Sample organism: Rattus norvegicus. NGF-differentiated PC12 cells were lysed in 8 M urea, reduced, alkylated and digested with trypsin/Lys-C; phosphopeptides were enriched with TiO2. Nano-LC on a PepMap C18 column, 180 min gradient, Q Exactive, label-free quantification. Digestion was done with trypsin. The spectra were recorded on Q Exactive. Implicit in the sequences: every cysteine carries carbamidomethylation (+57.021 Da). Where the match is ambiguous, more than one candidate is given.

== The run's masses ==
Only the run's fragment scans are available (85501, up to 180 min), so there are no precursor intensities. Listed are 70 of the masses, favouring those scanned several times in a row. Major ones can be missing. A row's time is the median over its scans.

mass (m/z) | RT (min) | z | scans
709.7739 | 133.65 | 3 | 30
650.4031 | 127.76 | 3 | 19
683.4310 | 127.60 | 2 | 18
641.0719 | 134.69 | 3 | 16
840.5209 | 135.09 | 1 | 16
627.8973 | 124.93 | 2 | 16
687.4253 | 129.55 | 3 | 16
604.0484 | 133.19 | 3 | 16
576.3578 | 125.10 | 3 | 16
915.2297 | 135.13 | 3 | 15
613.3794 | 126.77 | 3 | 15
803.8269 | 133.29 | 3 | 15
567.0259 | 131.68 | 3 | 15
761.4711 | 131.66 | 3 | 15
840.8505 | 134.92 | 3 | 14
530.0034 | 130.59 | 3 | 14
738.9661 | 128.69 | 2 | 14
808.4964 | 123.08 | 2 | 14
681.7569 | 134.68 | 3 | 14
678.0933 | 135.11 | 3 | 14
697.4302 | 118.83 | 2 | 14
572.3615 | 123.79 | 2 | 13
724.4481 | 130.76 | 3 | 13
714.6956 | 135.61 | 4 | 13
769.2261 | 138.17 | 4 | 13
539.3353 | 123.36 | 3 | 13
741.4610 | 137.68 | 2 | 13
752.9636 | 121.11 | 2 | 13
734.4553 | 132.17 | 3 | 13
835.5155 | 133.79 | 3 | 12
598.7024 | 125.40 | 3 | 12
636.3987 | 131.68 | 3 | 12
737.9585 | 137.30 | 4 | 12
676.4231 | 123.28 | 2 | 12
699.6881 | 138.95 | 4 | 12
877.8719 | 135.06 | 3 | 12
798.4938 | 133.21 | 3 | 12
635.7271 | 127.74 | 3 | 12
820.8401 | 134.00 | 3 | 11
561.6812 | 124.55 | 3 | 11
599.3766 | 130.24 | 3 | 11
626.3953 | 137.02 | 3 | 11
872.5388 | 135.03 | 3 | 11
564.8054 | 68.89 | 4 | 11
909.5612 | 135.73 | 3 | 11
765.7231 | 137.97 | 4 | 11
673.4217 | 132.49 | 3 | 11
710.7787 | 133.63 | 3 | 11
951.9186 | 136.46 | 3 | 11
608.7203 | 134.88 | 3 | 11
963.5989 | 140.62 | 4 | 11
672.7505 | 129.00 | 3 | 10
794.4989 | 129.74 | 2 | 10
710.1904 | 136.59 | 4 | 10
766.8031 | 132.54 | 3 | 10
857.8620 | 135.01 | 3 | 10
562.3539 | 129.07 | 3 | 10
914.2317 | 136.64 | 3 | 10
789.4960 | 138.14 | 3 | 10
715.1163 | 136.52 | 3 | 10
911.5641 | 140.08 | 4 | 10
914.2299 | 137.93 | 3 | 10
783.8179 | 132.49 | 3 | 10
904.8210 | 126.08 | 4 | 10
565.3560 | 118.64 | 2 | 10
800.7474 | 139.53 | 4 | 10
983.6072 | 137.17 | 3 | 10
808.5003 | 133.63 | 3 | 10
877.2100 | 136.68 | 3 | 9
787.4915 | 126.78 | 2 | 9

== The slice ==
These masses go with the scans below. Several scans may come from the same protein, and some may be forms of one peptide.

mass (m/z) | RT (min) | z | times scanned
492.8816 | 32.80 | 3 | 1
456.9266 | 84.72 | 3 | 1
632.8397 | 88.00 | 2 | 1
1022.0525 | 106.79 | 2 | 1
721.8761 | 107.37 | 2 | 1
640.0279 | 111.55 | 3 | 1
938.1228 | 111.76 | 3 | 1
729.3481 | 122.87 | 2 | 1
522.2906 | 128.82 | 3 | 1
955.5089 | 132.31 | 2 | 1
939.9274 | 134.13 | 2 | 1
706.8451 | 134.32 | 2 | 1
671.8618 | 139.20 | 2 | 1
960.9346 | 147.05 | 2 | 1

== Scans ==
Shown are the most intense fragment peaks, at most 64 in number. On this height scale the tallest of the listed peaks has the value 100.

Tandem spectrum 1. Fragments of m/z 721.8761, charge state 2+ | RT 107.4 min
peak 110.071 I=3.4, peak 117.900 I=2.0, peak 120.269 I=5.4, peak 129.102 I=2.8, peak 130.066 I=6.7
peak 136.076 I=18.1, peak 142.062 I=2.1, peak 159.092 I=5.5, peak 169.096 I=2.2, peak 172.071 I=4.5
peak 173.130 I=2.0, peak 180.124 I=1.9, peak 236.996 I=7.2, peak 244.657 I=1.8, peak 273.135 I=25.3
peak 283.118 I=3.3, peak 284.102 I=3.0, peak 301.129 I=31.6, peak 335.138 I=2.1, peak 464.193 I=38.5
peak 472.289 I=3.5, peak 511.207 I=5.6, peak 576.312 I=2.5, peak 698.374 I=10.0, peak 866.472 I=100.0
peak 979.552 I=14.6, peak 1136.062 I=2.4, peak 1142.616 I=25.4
Top hit: NWYLPAPEISPR, strong
From: Endoplasmic reticulum metallopeptidase 1 (Ermp1, Q6UPR8)
Peaks accounted for: y_4 (472.289); y_6 (698.374); y_8 (866.472); y_9 (979.552); y_10 (1142.616); b_2 (301.129); b_3 (464.193); b_2-H2O (283.118); b_2-NH3 (284.102); a_2 (273.135); int PA (169.096); immonium Y (136.076); immonium W (159.092)

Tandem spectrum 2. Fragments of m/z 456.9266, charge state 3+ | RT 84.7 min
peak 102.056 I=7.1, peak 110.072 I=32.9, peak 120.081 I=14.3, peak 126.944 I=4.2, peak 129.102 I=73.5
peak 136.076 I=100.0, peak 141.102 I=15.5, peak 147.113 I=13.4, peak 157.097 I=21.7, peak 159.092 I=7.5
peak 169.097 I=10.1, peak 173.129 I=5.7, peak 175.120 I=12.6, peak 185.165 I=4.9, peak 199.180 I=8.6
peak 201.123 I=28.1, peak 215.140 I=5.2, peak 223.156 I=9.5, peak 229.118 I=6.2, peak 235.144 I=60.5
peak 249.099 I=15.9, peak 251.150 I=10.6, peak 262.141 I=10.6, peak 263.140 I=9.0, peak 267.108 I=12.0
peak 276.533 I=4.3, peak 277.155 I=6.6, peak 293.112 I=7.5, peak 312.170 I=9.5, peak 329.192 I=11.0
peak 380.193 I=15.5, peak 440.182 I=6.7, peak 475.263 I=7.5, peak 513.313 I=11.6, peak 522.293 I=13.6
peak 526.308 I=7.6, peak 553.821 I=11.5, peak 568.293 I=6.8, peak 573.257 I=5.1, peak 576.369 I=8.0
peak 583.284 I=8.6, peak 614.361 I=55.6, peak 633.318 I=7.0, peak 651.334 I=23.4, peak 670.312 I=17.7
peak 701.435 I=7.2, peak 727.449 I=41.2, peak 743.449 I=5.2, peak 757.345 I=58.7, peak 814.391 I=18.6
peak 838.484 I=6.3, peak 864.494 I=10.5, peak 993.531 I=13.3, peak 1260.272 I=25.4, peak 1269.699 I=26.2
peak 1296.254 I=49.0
Top hit: VYLEHITAIGPR, very strong
From: Endoplasmic reticulum metallopeptidase 1 (Ermp1, Q6UPR8)
Peaks accounted for: y_1 (175.120); y_3 (329.192); y_5 (513.313); y_6 (614.361); y_7 (727.449); y_8 (864.494); y_9 (993.531); y_10^2+ (553.821); y_11 (1269.699); b_2 (263.140); y_3-NH3 (312.170); a_2 (235.144); int IT (215.140); int HI-CO (223.156); int EH-H2O (249.099); int HI (251.150); int EH (267.108); int YL (277.155); int LEH (380.193); immonium E (102.056); immonium H (110.072); immonium Y (136.076)

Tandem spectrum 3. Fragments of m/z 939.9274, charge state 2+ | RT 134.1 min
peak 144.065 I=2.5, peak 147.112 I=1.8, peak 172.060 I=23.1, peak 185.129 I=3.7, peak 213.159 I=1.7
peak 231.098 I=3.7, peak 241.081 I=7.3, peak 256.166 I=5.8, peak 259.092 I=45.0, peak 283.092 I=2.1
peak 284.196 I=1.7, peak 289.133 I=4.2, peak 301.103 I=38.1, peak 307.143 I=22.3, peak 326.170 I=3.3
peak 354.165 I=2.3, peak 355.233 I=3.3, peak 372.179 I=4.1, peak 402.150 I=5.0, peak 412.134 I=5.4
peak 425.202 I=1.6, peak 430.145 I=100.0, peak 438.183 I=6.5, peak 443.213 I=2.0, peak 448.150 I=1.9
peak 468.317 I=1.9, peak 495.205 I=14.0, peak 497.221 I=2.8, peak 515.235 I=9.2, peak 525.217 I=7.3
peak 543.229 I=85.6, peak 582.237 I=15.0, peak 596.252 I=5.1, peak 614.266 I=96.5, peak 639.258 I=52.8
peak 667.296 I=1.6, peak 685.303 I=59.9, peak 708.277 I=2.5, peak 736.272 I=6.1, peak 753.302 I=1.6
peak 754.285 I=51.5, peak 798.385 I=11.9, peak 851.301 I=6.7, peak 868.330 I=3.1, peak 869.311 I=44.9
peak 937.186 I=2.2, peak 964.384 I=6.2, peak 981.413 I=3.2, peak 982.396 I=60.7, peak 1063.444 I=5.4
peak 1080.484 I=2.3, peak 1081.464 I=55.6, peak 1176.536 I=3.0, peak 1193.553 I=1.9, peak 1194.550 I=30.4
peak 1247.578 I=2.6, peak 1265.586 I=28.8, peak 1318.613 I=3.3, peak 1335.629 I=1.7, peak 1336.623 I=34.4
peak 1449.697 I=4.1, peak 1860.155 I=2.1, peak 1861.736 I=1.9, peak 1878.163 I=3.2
Top hit: VDDELGALVVDNGSGMCK, strong
From: a variant or close relative of Actin, cytoplasmic 1 (Actb, P60711)
Peaks accounted for: y_1 (147.112); y_2 (307.143); y_3 (438.183); y_4 (495.205); y_5 (582.237); y_6 (639.258); y_7 (753.302); y_8 (868.330); y_2-H2O (289.133); y_7-NH3 (736.272); y_8-NH3 (851.301); y_10-NH3^2+ (525.217)

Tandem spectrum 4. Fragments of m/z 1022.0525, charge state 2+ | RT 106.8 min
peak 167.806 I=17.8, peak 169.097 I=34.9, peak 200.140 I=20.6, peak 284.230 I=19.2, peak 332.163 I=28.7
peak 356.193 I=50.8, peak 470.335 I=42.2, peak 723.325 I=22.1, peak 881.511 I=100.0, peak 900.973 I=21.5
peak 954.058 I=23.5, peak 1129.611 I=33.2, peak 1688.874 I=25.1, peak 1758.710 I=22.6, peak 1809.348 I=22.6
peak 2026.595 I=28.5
Top hit: NLQPAYQVTFPGQEPIIK, weak
From: Eukaryotic translation initiation factor 2D (Eif2d, Q5PPG7), if the peptide is right
Peaks accounted for: y_4 (470.335); y_8 (881.511); y_10 (1129.611); b_3 (356.193); a_2 (200.140); int PA (169.097); int PAY (332.163)

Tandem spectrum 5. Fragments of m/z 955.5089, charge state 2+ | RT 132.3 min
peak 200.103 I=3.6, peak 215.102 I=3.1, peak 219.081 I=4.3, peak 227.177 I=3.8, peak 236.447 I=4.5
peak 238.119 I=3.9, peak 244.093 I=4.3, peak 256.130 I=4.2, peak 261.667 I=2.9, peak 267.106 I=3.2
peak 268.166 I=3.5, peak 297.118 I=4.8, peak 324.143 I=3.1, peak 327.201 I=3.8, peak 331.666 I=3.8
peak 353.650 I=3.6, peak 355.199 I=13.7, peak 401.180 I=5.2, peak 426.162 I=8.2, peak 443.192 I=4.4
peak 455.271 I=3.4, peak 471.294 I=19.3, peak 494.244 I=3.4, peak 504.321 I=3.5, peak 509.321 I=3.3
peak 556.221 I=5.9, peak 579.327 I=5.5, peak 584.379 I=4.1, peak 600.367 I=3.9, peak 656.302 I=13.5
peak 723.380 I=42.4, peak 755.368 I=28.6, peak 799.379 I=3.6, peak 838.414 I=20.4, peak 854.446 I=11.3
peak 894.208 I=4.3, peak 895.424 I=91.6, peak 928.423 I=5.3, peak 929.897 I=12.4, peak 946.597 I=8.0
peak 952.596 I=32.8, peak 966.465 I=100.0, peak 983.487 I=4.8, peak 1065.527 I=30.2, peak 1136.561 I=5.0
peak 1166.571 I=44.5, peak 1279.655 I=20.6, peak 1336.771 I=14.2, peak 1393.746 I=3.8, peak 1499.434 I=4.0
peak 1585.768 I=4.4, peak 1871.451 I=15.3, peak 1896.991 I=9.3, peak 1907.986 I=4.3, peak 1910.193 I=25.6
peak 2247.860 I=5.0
Top hit: QANEMPAVLWWLPVQK, strong
From: Inactive C-alpha-formylglycine-generating enzyme 2 (Sumf2, A6J0P7)
Peaks accounted for: y_4 (471.294); y_5 (584.379); y_11 (1336.771); b_2 (200.103); b_4 (443.192); b_3-NH3 (297.118); b_4-NH3 (426.162); b_5-H2O (556.221)

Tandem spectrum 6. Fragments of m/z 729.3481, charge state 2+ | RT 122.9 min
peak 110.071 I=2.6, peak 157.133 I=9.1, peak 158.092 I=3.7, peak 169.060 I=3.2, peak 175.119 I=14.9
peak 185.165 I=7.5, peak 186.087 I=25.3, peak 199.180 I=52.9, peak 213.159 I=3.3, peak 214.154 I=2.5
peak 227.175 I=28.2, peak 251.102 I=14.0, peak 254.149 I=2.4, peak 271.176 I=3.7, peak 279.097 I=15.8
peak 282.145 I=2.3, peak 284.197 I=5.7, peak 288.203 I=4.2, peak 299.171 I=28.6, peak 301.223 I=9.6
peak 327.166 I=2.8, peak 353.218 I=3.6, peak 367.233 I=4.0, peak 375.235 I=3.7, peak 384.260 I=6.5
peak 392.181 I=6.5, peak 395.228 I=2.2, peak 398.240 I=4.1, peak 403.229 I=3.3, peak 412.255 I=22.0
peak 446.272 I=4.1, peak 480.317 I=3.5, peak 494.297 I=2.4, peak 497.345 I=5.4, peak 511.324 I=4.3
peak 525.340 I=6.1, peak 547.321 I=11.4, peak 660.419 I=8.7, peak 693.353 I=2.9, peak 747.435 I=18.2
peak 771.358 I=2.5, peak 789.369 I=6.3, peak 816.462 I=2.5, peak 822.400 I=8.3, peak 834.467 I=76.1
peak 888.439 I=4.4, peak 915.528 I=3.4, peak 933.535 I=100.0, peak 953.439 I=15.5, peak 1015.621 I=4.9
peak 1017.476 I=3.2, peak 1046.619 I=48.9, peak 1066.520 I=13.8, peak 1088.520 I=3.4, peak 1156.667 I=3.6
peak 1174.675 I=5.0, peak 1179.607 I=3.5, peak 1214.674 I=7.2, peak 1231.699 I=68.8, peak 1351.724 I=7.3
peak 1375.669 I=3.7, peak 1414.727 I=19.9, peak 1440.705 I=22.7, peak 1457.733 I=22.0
Top hit: DYLLMEEEFIR, strong
From: 26S proteasome regulatory subunit 4 (Psmc1, P62193)
Peaks accounted for: y_1 (175.119); y_2 (288.203); y_5 (693.353); y_6 (822.400); y_7 (953.439); y_8 (1066.520); y_9 (1179.607); b_2 (279.097); b_3 (392.181); y_1-NH3 (158.092); y_2-NH3 (271.176); a_2 (251.102)
Further peaks fit a co-eluting peptide: LIGQIVSSITASLR (2+), giving b_2 (227.175); b_3 (284.197); y_3 (375.235); b_4 (412.255); y_4 (446.272); b_5 (525.340); y_5 (547.321); y_7 (747.435); y_8 (834.467); y_9 (933.535); y_10 (1046.619); y_11 (1174.675); y_12 (1231.699)

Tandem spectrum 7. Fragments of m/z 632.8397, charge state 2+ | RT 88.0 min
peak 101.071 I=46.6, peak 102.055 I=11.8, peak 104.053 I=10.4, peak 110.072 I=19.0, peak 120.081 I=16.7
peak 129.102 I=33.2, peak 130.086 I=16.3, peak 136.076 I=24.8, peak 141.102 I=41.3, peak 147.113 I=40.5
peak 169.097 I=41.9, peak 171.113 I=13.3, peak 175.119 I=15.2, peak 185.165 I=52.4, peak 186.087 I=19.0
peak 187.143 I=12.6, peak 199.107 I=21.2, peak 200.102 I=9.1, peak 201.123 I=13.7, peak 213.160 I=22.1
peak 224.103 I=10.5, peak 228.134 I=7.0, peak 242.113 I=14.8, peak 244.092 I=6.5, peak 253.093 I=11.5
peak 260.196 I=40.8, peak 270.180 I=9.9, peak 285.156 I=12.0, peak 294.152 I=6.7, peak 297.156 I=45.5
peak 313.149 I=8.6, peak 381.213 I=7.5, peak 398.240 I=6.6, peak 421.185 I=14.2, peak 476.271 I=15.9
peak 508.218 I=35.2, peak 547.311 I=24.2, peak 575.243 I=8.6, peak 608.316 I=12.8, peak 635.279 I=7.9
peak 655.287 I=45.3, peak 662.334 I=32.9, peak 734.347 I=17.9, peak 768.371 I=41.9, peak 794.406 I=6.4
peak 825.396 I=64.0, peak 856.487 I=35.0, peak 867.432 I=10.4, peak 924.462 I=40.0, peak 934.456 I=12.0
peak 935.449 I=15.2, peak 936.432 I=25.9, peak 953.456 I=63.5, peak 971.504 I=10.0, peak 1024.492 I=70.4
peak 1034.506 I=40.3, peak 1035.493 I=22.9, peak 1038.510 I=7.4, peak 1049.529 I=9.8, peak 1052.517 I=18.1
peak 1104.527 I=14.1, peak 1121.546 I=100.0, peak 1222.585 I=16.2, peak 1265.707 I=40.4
Top hit: LVQGVIFSCGGK, very strong
From: Long-chain-fatty-acid--CoA ligase 5 (Acsl5, O88813)
Peaks accounted for: y_1 (147.113); y_4 (421.185); y_5 (508.218); y_6 (655.287); y_7 (768.371); y_8 (867.432); y_9 (924.462); y_10 (1052.517); b_2 (213.160); b_4 (398.240); y_1-H2O (129.102); y_1-NH3 (130.086); y_10-H2O (1034.506); y_10-NH3 (1035.493); b_4-NH3 (381.213); a_2 (185.165); int GVI (270.180); int VQG (285.156); immonium Q (101.071); immonium F (120.081)

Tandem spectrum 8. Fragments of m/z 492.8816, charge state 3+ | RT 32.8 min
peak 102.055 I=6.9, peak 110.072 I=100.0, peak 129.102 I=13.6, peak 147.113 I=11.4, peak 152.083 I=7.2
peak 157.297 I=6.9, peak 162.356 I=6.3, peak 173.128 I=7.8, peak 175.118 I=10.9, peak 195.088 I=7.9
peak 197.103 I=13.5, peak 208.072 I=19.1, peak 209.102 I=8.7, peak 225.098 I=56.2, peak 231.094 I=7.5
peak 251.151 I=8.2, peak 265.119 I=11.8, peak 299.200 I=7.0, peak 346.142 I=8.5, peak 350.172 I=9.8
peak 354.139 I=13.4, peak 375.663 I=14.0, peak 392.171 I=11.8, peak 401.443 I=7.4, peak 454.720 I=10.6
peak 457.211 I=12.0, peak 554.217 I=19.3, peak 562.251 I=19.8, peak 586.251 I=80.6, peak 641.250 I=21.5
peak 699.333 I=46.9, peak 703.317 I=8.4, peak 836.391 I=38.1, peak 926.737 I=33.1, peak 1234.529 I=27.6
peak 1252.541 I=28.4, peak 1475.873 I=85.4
Top hit: SHESEAHLGHCGR, strong
From: Sad1 and UNC84 domain containing 1 (Sun1, A0A8I6A5F2)
Peaks accounted for: y_1 (175.118); y_3 (392.171); y_4^2+ (265.119); y_5 (586.251); y_6 (699.333); y_6^2+ (350.172); y_7 (836.391); y_10^2+ (562.251); y_11 (1252.541); b_2 (225.098); b_3 (354.139); b_6 (641.250); y_11-H2O (1234.529); a_2 (197.103); int GH (195.088); int AH (209.102); int HL (251.151); immonium E (102.055); immonium H (110.072)

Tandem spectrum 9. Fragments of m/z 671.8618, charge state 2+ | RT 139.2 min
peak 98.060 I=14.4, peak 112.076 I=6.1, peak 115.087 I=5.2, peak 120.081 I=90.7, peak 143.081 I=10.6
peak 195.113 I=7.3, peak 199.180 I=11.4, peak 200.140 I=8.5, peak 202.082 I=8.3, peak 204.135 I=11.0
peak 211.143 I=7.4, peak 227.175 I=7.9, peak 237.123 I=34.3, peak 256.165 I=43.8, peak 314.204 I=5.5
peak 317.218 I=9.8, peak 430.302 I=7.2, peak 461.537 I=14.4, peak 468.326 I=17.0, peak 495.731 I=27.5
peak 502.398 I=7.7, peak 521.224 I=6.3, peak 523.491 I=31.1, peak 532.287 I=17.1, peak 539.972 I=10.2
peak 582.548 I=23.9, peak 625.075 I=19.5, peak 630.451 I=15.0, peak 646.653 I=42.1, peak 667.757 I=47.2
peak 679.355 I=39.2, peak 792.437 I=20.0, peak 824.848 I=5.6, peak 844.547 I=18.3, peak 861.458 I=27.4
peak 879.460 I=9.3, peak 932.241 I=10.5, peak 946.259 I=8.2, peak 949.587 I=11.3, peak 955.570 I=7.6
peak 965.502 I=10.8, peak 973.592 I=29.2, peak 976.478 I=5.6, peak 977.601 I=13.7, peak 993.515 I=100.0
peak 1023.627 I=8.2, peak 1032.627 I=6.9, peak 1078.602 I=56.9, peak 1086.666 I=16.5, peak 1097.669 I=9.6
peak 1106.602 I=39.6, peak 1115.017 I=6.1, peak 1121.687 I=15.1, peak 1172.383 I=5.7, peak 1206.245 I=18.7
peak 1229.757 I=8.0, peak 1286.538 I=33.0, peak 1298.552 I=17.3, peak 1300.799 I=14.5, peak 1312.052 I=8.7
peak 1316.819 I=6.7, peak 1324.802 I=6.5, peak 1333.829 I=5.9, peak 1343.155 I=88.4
Top hit: RFLDFISNIFA, very strong
From: Phosphatidylinositol 5-phosphate 4-kinase type-2 gamma (Pip4k2c, O88370)
Peaks accounted for: y_2 (237.123); b_4 (532.287); b_5 (679.355); b_6 (792.437); b_8 (993.515); b_9 (1106.602); b_7-H2O (861.458); b_8-NH3 (976.478); a_9 (1078.602); immonium F (120.081)
Further peaks fit a co-eluting peptide: AALLETLSLLLGK (2+), giving b_2 (143.081); y_2 (204.135); b_3 (256.165); y_3 (317.218); y_4 (430.302); y_8 (844.547); y_9 (973.592)

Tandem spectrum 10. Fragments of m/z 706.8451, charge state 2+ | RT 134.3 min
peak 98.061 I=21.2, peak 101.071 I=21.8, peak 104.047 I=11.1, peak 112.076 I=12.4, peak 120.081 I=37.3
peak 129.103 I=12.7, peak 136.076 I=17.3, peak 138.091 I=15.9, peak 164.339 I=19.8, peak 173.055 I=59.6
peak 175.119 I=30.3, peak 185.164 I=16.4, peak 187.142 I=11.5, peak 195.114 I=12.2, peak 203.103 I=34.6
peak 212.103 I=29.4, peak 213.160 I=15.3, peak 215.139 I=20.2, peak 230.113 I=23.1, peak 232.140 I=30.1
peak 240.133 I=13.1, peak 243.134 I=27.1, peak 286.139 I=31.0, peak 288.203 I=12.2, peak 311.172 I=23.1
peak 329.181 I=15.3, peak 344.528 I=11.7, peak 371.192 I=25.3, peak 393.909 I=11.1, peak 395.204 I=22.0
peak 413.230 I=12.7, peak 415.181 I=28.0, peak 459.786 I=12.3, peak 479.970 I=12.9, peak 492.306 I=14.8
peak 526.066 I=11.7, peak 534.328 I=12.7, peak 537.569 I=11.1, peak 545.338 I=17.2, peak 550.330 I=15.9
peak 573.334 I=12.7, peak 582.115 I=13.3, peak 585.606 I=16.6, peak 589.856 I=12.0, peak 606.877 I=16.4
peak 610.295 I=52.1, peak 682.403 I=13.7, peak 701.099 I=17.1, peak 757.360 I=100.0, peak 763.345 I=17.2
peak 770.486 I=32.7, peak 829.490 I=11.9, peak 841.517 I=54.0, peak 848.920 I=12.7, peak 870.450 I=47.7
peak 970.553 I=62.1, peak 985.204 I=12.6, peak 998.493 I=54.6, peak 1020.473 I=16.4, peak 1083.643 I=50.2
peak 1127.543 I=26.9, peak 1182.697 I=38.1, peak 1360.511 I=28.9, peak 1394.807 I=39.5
Top hit: (+43.01)-ELEQLFSQYGR, strong
From: ELAV-like protein 4 (Elavl4, O09032) (or a close relative)
Peaks accounted for: y_1 (175.119); y_2 (232.140); y_3 (395.204); y_5 (610.295); y_6 (757.360); y_7 (870.450); y_8 (998.493); y_9 (1127.543); b_1 (173.055); b_2 (286.139); b_3 (415.181); int LEQ (371.192); immonium Q (101.071); immonium F (120.081); immonium Y (136.076)

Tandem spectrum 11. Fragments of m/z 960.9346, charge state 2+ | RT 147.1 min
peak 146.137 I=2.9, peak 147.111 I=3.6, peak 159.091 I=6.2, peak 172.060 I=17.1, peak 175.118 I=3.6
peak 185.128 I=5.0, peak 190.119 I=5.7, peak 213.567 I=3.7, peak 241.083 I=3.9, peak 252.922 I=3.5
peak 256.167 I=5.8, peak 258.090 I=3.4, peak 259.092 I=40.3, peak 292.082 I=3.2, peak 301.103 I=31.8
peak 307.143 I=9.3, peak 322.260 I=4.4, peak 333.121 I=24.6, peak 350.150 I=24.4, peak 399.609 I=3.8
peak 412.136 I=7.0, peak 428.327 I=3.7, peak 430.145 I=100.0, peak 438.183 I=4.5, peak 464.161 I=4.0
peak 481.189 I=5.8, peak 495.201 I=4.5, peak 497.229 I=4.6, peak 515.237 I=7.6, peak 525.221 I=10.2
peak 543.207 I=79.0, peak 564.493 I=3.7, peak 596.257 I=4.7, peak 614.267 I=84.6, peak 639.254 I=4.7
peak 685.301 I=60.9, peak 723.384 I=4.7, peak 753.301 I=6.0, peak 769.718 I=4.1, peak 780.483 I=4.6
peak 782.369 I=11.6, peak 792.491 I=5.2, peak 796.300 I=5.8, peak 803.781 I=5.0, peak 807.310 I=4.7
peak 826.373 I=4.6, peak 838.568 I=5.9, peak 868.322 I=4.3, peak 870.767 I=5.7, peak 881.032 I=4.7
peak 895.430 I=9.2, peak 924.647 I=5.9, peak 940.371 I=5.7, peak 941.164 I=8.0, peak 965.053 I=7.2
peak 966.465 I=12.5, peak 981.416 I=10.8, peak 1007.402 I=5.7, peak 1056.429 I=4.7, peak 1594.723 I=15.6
Against scan 3, the neutral mass is about 42.01 Da heavier. Shared peaks include that scan's y_1, y_2, y_3, y_4, y_6, y_7 and y_8.
Top hit: (+42.01)-VDDELGALVVDNGSGMCK, strong
From: a variant or close relative of Actin, cytoplasmic 1 (Actb, P60711)
Peaks accounted for: y_1 (147.111); y_2 (307.143); y_3 (438.183); y_4 (495.201); y_6 (639.254); y_7 (753.301); y_8 (868.322); b_5 (614.267); y_10-NH3^2+ (525.221); b_5-H2O (596.257)

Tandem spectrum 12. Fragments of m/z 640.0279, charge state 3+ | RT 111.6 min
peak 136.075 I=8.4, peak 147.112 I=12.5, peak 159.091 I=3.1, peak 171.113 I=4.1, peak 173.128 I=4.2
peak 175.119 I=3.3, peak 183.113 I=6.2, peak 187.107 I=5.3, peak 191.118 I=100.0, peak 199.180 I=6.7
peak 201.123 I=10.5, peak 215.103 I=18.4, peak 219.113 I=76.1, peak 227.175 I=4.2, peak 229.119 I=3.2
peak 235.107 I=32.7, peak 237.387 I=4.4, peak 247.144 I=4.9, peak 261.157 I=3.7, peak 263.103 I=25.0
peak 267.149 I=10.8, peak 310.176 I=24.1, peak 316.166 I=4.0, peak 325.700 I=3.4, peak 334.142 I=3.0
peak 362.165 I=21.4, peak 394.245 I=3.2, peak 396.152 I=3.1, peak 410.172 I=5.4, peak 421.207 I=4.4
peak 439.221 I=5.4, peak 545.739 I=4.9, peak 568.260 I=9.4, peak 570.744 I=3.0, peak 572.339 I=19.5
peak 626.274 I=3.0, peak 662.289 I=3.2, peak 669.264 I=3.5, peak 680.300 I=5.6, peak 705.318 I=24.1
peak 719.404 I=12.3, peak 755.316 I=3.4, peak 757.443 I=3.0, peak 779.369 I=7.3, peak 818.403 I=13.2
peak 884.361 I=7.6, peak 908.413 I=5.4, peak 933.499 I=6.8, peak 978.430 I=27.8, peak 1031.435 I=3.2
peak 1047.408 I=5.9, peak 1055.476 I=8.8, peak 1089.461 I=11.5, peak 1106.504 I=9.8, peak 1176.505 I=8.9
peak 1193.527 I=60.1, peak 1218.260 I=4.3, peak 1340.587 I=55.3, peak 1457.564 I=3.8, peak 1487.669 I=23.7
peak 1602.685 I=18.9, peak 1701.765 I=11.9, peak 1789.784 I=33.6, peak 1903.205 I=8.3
Top hit: EVTVKPFAIDVFPITNK, strong
From: Inactive C-alpha-formylglycine-generating enzyme 2 (Sumf2, A6J0P7)
Peaks accounted for: y_1 (147.112); y_2 (261.157); y_5 (572.339); y_6 (719.404); y_8 (933.499); b_2 (229.119); a_2 (201.123)
Further peaks fit a co-eluting peptide: AFVDFFSQCLHEEYK (3+), giving b_2 (219.113); y_2 (310.176); y_4 (568.260); y_5 (705.318); y_6 (818.403); y_7 (978.430); y_9 (1193.527); y_10 (1340.587); y_12 (1602.685)

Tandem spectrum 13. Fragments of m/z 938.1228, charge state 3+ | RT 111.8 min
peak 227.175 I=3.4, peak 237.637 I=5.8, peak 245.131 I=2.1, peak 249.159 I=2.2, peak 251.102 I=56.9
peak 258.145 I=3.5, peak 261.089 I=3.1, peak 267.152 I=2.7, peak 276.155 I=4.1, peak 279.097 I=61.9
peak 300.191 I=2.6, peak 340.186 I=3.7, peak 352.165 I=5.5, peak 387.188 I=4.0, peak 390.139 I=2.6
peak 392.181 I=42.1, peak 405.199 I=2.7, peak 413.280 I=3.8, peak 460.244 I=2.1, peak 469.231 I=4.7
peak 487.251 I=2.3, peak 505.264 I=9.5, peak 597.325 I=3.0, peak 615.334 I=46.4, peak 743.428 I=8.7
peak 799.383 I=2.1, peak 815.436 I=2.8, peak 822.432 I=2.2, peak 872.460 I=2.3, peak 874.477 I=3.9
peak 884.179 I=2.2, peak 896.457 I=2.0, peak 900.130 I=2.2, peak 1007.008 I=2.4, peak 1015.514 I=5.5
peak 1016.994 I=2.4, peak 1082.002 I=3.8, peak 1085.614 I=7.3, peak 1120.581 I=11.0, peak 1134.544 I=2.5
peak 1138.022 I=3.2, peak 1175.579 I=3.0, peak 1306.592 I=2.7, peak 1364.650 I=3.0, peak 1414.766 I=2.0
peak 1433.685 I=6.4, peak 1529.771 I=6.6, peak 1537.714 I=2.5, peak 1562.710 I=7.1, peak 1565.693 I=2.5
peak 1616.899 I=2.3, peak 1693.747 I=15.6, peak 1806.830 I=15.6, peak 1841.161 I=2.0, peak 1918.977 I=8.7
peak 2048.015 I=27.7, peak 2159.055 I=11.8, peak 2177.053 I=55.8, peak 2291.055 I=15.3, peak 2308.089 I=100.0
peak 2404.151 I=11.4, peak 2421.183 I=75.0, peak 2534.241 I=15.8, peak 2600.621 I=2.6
Against scan 6, this peptide measures about 1354.66 Da heavier. Shared peaks include scan 6's b_2 and b_3. Moved by the same mass: that scan's y_1 to 1529.771 (y_12 here), y_5 to 2048.015 (y_16 here), y_6 to 2177.053 (y_17 here), y_7 to 2308.089 (y_18 here), y_8 to 2421.183 (y_19 here).
Top hit: DYLLMEEEFIRNQEQMKPLEEK, very strong
From: 26S proteasome regulatory subunit 4 (Psmc1, P62193)
Peaks accounted for: y_2 (276.155); y_3 (405.199); y_5 (615.334); y_6 (743.428); y_7 (874.477); y_12 (1529.771); y_15 (1918.977); y_16 (2048.015); y_17 (2177.053); y_18 (2308.089); y_19 (2421.183); y_20 (2534.241); b_2 (279.097); b_3 (392.181); b_4 (505.264); y_2-H2O (258.145); y_3-H2O (387.188); y_5-H2O (597.325); y_17-H2O (2159.055); y_18-NH3 (2291.055); y_19-NH3 (2404.151); b_2-H2O (261.089); b_4-H2O (487.251); a_2 (251.102); int LL (227.175); int LM (245.131); int PLE (340.186); int PLEE (469.231)

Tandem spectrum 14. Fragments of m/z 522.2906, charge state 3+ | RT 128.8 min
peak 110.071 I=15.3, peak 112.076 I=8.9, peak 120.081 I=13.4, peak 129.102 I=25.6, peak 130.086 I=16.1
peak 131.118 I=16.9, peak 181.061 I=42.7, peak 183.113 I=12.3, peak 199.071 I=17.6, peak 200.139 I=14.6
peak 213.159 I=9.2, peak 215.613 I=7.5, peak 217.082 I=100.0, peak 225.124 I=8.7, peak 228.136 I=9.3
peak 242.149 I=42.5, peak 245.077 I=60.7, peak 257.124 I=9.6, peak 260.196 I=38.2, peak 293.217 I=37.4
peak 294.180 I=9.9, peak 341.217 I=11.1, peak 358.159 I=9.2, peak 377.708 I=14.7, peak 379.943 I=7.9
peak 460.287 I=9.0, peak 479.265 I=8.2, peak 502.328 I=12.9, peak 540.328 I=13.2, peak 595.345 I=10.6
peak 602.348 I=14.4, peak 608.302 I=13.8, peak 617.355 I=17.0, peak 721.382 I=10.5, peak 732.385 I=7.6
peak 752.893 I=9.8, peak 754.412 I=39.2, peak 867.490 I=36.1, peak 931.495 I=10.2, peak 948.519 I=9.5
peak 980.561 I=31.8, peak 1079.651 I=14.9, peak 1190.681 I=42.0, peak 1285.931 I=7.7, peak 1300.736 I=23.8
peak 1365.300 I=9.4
Top hit: DELQVLLHDLELK, very strong
From: Sad1 and UNC84 domain containing 1 (Sun1, A0A8I6A5F2)
Peaks accounted for: y_2 (260.196); y_4 (502.328); y_5 (617.355); y_6 (754.412); y_6^2+ (377.708); y_7 (867.490); y_8 (980.561); y_9 (1079.651); y_9^2+ (540.328); b_2 (245.077); b_3 (358.159); b_8 (948.519); y_1-H2O (129.102); y_1-NH3 (130.086); y_10-NH3 (1190.681); y_10-H2O^2+ (595.345); b_8-NH3 (931.495); a_2 (217.082); int QV-CO (200.139); int VL (213.159); int QV (228.136); int LQ (242.149); int LQV (341.217); int LLHD (479.265); immonium H (110.071)

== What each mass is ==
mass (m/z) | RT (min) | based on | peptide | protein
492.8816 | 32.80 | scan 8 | SHESEAHLGHCGR | Sun1
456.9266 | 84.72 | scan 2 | VYLEHITAIGPR | Ermp1
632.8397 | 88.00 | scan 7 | LVQGVIFSCGGK | Acsl5
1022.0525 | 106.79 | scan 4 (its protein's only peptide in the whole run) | NLQPAYQVTFPGQEPIIK (uncertain) | Eif2d, if the peptide is right (rests on one peptide)
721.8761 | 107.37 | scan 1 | NWYLPAPEISPR | Ermp1
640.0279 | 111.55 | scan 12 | EVTVKPFAIDVFPITNK | Sumf2
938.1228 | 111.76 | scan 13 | DYLLMEEEFIRNQEQMKPLEEK | Psmc1
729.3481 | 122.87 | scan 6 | DYLLMEEEFIR | Psmc1
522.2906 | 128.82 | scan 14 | DELQVLLHDLELK | Sun1
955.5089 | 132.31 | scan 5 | QANEMPAVLWWLPVQK | Sumf2
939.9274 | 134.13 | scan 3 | VDDELGALVVDNGSGMCK | a variant or close relative of Actb
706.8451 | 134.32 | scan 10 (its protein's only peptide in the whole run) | (+43.01)-ELEQLFSQYGR | Elavl4 (or a close relative) (rests on one peptide)
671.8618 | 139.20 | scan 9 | RFLDFISNIFA | Pip4k2c
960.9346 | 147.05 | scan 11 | (+42.01)-VDDELGALVVDNGSGMCK | a variant or close relative of Actb

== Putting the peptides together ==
- Scans 1 and 2: 2 peptides of Endoplasmic reticulum metallopeptidase 1 (Ermp1, Q6UPR8). These scans cover residues 108-119 and 753-764 of its 898 residues.
- Scans 5 and 12: 2 peptides of Inactive C-alpha-formylglycine-generating enzyme 2 (Sumf2, A6J0P7). These scans cover residues 63-79 and 114-129 of its 307 residues.
- Scans 6 and 13: 2 peptides of 26S proteasome regulatory subunit 4 (Psmc1, P62193). These scans cover residues 70-91 of its 440 residues.
- Scans 8 and 14: 2 peptides of Sad1 and UNC84 domain containing 1 (Sun1, A0A8I6A5F2). These scans cover residues 311-323 and 705-717 of its 944 residues.